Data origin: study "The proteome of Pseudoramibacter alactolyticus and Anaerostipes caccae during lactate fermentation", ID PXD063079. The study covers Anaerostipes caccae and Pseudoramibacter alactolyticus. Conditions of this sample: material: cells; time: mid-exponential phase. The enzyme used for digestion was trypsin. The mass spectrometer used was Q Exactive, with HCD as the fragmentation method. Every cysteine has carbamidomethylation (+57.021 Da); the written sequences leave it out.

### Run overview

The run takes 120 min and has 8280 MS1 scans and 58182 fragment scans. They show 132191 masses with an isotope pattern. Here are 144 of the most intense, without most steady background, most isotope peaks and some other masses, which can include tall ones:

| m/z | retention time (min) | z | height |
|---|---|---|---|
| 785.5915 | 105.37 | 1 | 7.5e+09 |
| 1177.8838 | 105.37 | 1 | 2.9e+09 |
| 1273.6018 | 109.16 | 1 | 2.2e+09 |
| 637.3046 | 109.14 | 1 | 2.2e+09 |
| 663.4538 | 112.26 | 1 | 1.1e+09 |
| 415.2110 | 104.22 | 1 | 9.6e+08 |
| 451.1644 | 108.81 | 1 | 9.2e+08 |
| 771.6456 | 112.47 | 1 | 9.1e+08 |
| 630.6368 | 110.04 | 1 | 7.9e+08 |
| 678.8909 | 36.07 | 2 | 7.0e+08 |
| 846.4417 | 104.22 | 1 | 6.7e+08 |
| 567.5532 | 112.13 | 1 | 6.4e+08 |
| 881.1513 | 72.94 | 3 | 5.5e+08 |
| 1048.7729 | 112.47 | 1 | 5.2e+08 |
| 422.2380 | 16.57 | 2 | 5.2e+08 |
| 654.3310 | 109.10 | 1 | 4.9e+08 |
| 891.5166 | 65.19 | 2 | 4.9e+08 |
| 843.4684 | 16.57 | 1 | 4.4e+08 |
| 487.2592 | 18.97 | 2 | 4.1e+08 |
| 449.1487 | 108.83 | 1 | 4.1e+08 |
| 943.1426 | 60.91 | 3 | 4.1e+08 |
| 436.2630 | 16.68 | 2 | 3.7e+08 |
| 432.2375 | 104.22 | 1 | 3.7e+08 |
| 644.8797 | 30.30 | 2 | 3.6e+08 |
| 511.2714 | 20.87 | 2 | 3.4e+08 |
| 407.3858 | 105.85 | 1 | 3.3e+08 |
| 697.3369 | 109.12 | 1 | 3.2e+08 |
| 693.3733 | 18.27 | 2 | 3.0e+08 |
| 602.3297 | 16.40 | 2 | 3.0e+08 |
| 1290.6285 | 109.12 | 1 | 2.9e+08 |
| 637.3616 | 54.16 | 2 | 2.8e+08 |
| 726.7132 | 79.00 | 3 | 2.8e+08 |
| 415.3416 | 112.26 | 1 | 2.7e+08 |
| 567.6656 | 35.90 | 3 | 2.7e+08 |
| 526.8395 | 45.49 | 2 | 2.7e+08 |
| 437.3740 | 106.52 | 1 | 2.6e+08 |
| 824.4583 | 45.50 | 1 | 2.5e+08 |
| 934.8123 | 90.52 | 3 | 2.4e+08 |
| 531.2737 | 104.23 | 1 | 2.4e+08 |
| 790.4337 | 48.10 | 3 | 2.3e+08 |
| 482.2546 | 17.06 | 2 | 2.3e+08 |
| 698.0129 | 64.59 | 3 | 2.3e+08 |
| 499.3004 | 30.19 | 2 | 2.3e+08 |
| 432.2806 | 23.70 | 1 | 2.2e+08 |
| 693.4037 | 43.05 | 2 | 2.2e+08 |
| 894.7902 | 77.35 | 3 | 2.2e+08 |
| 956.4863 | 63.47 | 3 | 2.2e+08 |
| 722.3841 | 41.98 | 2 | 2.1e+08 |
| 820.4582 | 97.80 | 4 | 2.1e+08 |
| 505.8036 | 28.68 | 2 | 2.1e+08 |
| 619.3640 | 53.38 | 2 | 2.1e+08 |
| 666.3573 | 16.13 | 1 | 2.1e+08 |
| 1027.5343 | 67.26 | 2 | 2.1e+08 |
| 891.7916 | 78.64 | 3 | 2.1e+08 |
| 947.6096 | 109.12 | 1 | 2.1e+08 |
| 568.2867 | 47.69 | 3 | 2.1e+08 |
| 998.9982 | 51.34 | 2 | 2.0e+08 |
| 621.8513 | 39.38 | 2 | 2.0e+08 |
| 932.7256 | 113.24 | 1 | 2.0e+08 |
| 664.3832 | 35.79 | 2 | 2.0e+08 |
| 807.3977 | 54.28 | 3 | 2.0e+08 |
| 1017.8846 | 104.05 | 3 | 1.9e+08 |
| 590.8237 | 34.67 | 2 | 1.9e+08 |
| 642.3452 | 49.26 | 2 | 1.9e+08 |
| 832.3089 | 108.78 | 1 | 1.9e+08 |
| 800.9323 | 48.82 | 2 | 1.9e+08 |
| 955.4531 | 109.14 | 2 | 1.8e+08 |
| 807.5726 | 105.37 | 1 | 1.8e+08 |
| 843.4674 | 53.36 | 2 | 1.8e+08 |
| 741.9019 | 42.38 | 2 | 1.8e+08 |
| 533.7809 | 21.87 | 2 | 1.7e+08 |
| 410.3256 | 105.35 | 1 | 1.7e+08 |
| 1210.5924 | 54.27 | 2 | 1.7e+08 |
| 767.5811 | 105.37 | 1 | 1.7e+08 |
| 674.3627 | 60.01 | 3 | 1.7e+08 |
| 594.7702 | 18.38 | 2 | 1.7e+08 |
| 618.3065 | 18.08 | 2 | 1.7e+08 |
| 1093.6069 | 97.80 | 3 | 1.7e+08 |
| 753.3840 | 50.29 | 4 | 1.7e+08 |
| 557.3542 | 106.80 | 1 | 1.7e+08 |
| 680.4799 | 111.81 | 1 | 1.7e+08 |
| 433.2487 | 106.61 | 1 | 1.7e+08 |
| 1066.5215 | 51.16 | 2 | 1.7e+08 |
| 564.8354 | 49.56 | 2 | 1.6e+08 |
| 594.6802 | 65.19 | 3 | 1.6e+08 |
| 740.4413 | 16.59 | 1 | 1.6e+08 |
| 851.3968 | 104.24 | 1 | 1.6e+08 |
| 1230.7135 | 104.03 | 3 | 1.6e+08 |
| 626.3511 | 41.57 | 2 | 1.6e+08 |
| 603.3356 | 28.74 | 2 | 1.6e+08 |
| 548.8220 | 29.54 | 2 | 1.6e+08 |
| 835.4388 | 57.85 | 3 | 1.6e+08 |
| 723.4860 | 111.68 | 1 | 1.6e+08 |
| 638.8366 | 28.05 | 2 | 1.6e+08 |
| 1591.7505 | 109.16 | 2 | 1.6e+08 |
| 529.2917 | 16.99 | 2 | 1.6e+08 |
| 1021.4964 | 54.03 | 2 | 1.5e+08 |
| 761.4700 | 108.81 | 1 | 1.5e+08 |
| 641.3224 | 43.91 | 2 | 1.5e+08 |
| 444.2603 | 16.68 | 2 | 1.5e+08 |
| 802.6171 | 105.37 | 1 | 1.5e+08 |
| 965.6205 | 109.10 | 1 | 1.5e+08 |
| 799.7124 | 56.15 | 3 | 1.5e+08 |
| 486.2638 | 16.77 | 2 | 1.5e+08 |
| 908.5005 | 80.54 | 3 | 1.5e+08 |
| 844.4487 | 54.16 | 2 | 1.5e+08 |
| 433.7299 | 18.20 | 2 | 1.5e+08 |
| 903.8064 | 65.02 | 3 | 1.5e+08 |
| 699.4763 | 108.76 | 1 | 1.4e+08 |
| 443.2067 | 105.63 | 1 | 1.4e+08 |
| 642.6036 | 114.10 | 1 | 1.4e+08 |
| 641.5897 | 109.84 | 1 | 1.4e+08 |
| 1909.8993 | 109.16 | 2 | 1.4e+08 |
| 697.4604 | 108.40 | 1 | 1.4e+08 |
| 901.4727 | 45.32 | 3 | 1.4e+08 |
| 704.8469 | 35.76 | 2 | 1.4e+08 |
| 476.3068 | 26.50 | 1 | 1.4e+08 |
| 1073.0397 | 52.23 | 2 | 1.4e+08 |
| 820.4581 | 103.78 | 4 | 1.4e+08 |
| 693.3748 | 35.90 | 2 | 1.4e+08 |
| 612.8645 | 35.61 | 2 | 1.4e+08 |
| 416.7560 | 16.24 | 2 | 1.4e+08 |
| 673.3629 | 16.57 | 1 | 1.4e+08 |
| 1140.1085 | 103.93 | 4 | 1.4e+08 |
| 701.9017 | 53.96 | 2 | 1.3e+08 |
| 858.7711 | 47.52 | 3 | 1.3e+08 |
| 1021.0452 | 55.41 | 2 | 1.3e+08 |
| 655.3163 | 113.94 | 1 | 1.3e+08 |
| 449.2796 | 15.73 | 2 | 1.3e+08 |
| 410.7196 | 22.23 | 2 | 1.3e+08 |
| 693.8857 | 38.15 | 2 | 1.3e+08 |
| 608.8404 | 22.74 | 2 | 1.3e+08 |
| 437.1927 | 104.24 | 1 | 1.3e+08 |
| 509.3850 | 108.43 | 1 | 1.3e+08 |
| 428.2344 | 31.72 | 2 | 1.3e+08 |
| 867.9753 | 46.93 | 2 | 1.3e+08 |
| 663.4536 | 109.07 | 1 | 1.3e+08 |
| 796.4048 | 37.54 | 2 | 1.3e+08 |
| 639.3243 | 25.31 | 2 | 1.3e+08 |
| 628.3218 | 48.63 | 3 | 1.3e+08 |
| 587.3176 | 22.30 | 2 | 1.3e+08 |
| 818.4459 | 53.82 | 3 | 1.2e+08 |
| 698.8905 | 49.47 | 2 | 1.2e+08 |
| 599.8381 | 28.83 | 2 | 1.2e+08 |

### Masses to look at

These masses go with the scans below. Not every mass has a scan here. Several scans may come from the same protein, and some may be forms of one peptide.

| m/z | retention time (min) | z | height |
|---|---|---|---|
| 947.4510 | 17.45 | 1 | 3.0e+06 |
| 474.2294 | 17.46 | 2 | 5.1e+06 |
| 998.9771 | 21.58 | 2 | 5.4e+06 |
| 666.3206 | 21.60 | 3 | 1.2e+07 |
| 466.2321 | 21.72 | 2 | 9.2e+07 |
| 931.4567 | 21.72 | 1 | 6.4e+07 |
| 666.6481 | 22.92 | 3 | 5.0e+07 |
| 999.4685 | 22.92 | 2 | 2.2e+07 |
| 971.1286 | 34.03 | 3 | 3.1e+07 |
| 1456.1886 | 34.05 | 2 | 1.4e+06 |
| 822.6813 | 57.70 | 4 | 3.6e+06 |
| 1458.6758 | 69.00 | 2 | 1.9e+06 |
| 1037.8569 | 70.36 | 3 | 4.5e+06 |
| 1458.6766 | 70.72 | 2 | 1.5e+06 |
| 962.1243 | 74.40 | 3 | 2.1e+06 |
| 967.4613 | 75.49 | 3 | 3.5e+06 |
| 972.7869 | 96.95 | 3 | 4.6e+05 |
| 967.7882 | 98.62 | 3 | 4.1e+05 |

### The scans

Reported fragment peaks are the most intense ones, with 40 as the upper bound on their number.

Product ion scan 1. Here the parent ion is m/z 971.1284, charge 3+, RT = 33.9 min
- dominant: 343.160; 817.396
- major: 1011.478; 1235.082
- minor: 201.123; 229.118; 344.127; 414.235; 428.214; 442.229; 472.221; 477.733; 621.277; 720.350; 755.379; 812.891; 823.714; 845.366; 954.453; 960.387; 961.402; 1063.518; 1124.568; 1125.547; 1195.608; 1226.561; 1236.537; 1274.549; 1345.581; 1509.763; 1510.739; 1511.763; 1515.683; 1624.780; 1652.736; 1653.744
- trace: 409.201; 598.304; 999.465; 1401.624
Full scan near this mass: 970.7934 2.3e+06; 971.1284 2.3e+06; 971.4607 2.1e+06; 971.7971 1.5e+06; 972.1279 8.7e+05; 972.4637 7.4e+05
Ion assignments:
201.12,a2
229.12,b2
343.16,b3
344.13,int. PMD
409.20,y8²⁺
414.24,a4
442.23,b4
472.22,int. PMDK
477.73,y9²⁺
598.30,y12²⁺
621.28,y6
720.35,y7
755.38,y16²⁺
812.89,y17²⁺
817.40,y8
954.45,y9
999.47,y20²⁺
1011.48,y10
1063.52,y21²⁺
1124.57,y11
1195.61,y12
1226.56,y24-NH3²⁺
1235.08,y24²⁺
1401.62,b12
1509.76,y16
1624.78,y17
Peptide call: DLNVPMDKCNVN[Deamidated]GSGIALGHPVGCTGAR isolated at M+1
Confidence: 0.90
Source protein: Acetyl-CoA acetyltransferase (HMP0721_1667, E6MHW2)

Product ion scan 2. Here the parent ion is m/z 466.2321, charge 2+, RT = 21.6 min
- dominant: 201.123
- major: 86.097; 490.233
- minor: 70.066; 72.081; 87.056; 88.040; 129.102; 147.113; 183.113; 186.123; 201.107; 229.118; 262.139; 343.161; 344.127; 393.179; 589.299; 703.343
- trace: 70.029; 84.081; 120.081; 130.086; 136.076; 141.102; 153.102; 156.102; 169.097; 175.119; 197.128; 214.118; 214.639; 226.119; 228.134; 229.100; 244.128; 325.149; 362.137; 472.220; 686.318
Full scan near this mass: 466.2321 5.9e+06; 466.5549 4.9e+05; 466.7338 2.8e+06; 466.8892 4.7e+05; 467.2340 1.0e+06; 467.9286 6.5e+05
Ion assignments:
70.07,immonium P
72.08,immonium V
84.08,immonium K-NH3
86.10,immonium L/I
87.06,immonium N
88.04,a1
129.10,y1-H2O
130.09,y1-NH3
147.11,y1
186.12,int. NV-CO
197.13,int. VP
201.11,int. PM-CO
201.12,a2
214.12,int. NV
228.13,int. LN
229.10,int. PM
229.12,b2
244.13,y2-H2O
262.14,y2
325.15,b3-H2O
343.16,b3
344.13,int. PMD
393.18,y3
472.22,y4-H2O
490.23,y4
589.30,y5
686.32,y6-NH3
703.34,y6
Peptide call: DLNVPMDK
Confidence: 0.99
Source protein: Acetyl-CoA acetyltransferase (HMP0721_1667, E6MHW2)

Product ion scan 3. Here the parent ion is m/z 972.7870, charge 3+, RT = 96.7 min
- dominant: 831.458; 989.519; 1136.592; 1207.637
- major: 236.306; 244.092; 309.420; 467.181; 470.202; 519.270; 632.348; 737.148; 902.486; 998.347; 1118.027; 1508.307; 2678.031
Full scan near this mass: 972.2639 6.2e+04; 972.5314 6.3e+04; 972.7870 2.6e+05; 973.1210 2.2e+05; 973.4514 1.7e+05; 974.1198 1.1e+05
Ion assignments:
244.09,int. NE
519.27,y4
632.35,y5
831.46,y7
902.49,y8
989.52,y9
998.35,b9
1136.59,y10
1207.64,y11
Peptide call: TGLSM[Oxidation]DDM[Oxidation]DLIELNEAFSAQALACIR
Confidence: 0.90
Source protein: Acetyl-CoA acetyltransferase (HMP0721_1667, E6MHW2)

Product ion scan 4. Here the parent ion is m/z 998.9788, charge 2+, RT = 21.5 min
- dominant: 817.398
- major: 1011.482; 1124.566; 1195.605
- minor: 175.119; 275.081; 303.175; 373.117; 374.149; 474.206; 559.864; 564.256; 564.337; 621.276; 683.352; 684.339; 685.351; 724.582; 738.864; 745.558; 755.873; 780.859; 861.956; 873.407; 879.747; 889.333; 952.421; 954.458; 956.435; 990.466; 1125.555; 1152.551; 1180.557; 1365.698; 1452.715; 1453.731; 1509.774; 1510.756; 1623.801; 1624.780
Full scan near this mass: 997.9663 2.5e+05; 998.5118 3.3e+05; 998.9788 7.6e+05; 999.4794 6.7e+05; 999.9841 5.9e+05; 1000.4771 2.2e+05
Ion assignments:
175.12,y1
275.08,b2
303.18,y3
374.15,b3
564.26,y5
621.28,y6
683.35,y14²⁺
817.40,y8
954.46,y9
990.47,parent-NH3²⁺
1011.48,y10
1124.57,y11
1152.55,a12
1180.56,b12
1195.61,y12
1365.70,y14
1509.77,y16
1623.80,y17
Peptide call: CNVNGSGIALGHPVGCTGAR
Confidence: 0.99
Source protein: Acetyl-CoA acetyltransferase (HMP0721_1667, E6MHW2)

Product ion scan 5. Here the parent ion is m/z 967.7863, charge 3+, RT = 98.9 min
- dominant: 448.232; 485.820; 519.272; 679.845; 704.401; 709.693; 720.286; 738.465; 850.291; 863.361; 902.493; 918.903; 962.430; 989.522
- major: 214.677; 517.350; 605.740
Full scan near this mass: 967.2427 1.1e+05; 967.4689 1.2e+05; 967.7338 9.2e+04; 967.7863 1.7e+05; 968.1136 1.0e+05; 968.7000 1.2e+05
Ion assignments:
448.23,y3
519.27,y4
720.29,b7
902.49,y8
989.52,y9
Peptide call: TGLSMDDM[Oxidation]DLIELNEAFSAQALACIR isolated at M+1
Confidence: 0.30
Next best: TGLSMDDM[Oxidation]DLIELN[Deamidated]EAFSAQALACIR (confidence 0.15); TGLSM[Oxidation]DDMDLIELNEAFSAQALACIR isolated at M+1 (confidence 0.15)
Source protein: Acetyl-CoA acetyltransferase (HMP0721_1667, E6MHW2), if the peptide is right

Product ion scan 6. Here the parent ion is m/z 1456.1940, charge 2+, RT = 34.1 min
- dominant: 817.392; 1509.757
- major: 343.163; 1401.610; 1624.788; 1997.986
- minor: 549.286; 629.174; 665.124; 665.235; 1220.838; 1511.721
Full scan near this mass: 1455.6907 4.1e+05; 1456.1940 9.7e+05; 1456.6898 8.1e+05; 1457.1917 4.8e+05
Ion assignments:
343.16,b3
817.39,y8
1401.61,b12
1509.76,y16
1624.79,y17
Peptide call: DLNVPMDKCNVN[Deamidated]GSGIALGHPVGCTGAR isolated at M+1
Confidence: 0.60
Source protein: Acetyl-CoA acetyltransferase (HMP0721_1667, E6MHW2), if the peptide is right

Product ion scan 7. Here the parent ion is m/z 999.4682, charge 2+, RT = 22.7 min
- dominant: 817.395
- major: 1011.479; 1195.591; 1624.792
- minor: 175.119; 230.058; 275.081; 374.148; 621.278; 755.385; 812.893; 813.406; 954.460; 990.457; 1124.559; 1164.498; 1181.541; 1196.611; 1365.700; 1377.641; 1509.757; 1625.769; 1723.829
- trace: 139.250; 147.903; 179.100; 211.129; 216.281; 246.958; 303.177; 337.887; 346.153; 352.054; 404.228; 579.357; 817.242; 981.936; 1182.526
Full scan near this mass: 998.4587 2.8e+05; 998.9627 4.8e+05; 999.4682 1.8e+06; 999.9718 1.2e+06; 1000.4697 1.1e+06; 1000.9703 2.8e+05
Relative to scan 4, the neutral mass is about 0.98 Da heavier. Recurring here: that scan's y6, y8, y9, y10, y11, y12, y14 and y16. Shifted by that mass: that scan's b12 to 1181.54, y17 to 1624.79.
Ion assignments:
175.12,y1
275.08,b2
303.18,y3
346.15,a3
374.15,b3
404.23,y4
621.28,y6
755.39,y16²⁺
812.89,y17²⁺
817.40,y8
954.46,y9
990.46,parent-H2O²⁺
1011.48,y10
1124.56,y11
1164.50,b12-NH3
1181.54,b12
1195.59,y12
1365.70,y14
1377.64,b14
1509.76,y16
1624.79,y17
1723.83,y18
Peptide call: CNVN[Deamidated]GSGIALGHPVGCTGAR
Confidence: 0.99
Source protein: Acetyl-CoA acetyltransferase (HMP0721_1667, E6MHW2)

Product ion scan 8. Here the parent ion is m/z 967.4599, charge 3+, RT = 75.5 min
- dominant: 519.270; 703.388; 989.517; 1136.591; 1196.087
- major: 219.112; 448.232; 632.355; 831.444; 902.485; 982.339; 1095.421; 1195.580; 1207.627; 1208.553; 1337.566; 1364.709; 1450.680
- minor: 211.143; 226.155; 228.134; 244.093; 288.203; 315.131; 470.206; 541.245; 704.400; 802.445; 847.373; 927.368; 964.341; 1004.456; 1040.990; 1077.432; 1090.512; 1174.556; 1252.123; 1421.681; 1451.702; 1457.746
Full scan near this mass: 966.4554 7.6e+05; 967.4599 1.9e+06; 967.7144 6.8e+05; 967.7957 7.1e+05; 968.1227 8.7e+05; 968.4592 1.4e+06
Against scan 3, this peptide measures about 15.98 Da lighter. Recurring here: that scan's y4, y5, y7, y8, y9, y10 and y11.
Ion assignments:
219.11,int. AF
228.13,int. LN
244.09,int. NE
288.20,y2
315.13,int. NEA
448.23,y3
519.27,y4
632.36,y5
703.39,y6
831.44,y7
902.49,y8
964.34,b9-H2O
982.34,b9
989.52,y9
1077.43,b10-H2O
1095.42,b10
1136.59,y10
1207.63,y11
1337.57,b12
1450.68,parent²⁺
Peptide call: TGLSM[Oxidation]DDMDLIELNEAFSAQALACIR
Confidence: 0.50
Next best: TGLSMDDM[Oxidation]DLIELNEAFSAQALACIR (confidence 0.45)
Source protein: Acetyl-CoA acetyltransferase (HMP0721_1667, E6MHW2)

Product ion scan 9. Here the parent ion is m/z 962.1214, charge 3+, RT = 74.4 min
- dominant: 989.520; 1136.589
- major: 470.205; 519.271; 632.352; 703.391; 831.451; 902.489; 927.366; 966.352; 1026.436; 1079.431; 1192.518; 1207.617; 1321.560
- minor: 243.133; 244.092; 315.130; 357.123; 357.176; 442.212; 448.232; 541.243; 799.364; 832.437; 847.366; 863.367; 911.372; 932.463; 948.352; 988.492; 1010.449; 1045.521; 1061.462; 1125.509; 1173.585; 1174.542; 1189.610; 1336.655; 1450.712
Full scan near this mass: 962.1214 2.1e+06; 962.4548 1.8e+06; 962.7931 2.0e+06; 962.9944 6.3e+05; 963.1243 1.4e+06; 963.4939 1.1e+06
Against scan 3, the neutral mass is about 32.00 Da lighter. Shared peaks include that scan's y4, y5, y7, y8, y9, y10 and y11. Shifted by that mass: that scan's b9 to 966.35.
Ion assignments:
243.13,int. IE
244.09,int. NE
315.13,int. NEA
357.18,int. ELN
448.23,y3
519.27,y4
632.35,y5
703.39,y6
831.45,y7
902.49,y8
948.35,b9-H2O
966.35,b9
989.52,y9
1079.43,b10
1136.59,y10
1189.61,y11-H2O
1192.52,b11
1207.62,y11
1321.56,b12
1336.66,y12
1450.71,y13
Peptide call: TGLSMDDMDLIELNEAFSAQALACIR
Confidence: 0.99
Source protein: Acetyl-CoA acetyltransferase (HMP0721_1667, E6MHW2)

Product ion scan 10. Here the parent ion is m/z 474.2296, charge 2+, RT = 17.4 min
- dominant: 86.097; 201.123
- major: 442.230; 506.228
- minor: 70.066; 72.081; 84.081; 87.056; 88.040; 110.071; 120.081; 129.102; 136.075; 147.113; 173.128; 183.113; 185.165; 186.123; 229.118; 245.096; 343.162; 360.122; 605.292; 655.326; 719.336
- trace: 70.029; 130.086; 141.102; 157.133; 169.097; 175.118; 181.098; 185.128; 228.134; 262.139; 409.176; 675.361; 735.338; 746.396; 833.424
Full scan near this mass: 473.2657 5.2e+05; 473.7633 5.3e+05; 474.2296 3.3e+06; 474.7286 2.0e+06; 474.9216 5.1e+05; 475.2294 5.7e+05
Relative to scan 2, this peptide measures about 16.00 Da heavier. Recurring here: that scan's b2, b3, y1 and y2. Moved by the same mass: that scan's y3 to 409.18, y4 to 506.23, y5 to 605.29, y6 to 719.34.
Ion assignments:
70.07,immonium P
72.08,immonium V
84.08,immonium K-NH3
86.10,immonium L/I
87.06,immonium N
88.04,a1
129.10,y1-H2O
130.09,y1-NH3
147.11,y1
201.12,a2
228.13,int. LN
229.12,b2
245.10,int. PM[Oxidation]
262.14,y2
343.16,b3
360.12,int. PM[Oxidation]D
409.18,y3
442.23,b4
506.23,y4
605.29,y5
719.34,y6
Peptide call: DLNVPM[Oxidation]DK
Confidence: 0.99
Source protein: Acetyl-CoA acetyltransferase (HMP0721_1667, E6MHW2)

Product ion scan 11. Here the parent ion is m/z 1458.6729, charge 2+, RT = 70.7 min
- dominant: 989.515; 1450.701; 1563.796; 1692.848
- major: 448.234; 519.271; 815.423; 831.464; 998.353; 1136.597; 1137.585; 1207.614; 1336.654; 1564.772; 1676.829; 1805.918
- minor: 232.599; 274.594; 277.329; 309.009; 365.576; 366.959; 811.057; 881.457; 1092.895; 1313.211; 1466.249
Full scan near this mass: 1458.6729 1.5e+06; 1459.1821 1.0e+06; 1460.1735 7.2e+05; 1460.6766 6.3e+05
Same neutral mass as scan 3, in a different charge state, but 26 min earlier. Recurring here: scan 3's b9, y4, y7, y9, y10 and y11.
Ion assignments:
448.23,y3
519.27,y4
831.46,y7
989.52,y9
998.35,b9
1136.60,y10
1207.61,y11
1336.65,y12
1450.70,y13
1563.80,y14
1692.85,y15
1805.92,y16
Peptide call: TGLSM[Oxidation]DDM[Oxidation]DLIELNEAFSAQALACIR
Confidence: 0.90
Source protein: Acetyl-CoA acetyltransferase (HMP0721_1667, E6MHW2)

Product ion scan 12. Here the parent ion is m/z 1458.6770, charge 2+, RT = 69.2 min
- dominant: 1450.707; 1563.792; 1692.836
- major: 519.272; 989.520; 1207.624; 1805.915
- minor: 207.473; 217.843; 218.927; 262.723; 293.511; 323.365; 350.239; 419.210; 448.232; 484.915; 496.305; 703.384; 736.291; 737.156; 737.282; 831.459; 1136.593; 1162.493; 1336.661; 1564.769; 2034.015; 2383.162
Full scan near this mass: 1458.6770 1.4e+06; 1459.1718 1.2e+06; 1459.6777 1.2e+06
The same neutral mass as scan 3, in a different charge state, but 28 min earlier. Shared peaks include that scan's y4, y7, y9, y10 and y11.
Ion assignments:
448.23,y3
519.27,y4
703.38,y6
736.29,b7
831.46,y7
989.52,y9
1136.59,y10
1207.62,y11
1336.66,y12
1450.71,y13
1563.79,y14
1692.84,y15
1805.92,y16
2034.02,y18
Peptide call: TGLSM[Oxidation]DDM[Oxidation]DLIELNEAFSAQALACIR
Confidence: 0.99
Source protein: Acetyl-CoA acetyltransferase (HMP0721_1667, E6MHW2)

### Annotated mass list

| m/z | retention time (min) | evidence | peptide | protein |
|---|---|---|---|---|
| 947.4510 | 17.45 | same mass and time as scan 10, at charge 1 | DLNVPM[Oxidation]DK | Acetyl-CoA acetyltransferase (E6MHW2) |
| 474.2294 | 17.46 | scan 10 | DLNVPM[Oxidation]DK | Acetyl-CoA acetyltransferase (E6MHW2) |
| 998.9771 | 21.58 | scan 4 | CNVNGSGIALGHPVGCTGAR | Acetyl-CoA acetyltransferase (E6MHW2) |
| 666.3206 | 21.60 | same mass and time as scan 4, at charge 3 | CNVNGSGIALGHPVGCTGAR | Acetyl-CoA acetyltransferase (E6MHW2) |
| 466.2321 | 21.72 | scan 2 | DLNVPMDK | Acetyl-CoA acetyltransferase (E6MHW2) |
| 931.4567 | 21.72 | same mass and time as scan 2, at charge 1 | DLNVPMDK | Acetyl-CoA acetyltransferase (E6MHW2) |
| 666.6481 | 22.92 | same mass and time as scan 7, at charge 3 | CNVN[Deamidated]GSGIALGHPVGCTGAR | Acetyl-CoA acetyltransferase (E6MHW2) |
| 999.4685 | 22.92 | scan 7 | CNVN[Deamidated]GSGIALGHPVGCTGAR | Acetyl-CoA acetyltransferase (E6MHW2) |
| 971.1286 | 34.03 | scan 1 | DLNVPMDKCNVN[Deamidated]GSGIALGHPVGCTGAR isolated at M+1 | Acetyl-CoA acetyltransferase (E6MHW2) |
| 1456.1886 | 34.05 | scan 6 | DLNVPMDKCNVN[Deamidated]GSGIALGHPVGCTGAR isolated at M+1 (uncertain) | Acetyl-CoA acetyltransferase (E6MHW2), if the peptide is right |
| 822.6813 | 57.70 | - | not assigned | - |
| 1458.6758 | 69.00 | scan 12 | TGLSM[Oxidation]DDM[Oxidation]DLIELNEAFSAQALACIR | Acetyl-CoA acetyltransferase (E6MHW2) |
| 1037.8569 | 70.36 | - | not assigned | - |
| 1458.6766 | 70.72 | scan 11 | TGLSM[Oxidation]DDM[Oxidation]DLIELNEAFSAQALACIR | Acetyl-CoA acetyltransferase (E6MHW2) |
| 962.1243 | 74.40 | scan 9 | TGLSMDDMDLIELNEAFSAQALACIR | Acetyl-CoA acetyltransferase (E6MHW2) |
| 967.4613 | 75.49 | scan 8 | TGLSM[Oxidation]DDMDLIELNEAFSAQALACIR (site uncertain) | Acetyl-CoA acetyltransferase (E6MHW2) |
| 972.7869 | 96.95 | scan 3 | TGLSM[Oxidation]DDM[Oxidation]DLIELNEAFSAQALACIR | Acetyl-CoA acetyltransferase (E6MHW2) |
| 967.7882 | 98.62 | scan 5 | TGLSMDDM[Oxidation]DLIELNEAFSAQALACIR isolated at M+1 (only a guess) | Acetyl-CoA acetyltransferase (E6MHW2), if the peptide is right |

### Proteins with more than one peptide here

- Scans 1, 2, 3, 4, 7, 8, 9, 10, 11 and 12: 4 peptides of Acetyl-CoA acetyltransferase (HMP0721_1667, E6MHW2). These scans cover residues 309-362 of its 399 residues. Scans 5 and 6 may belong here too.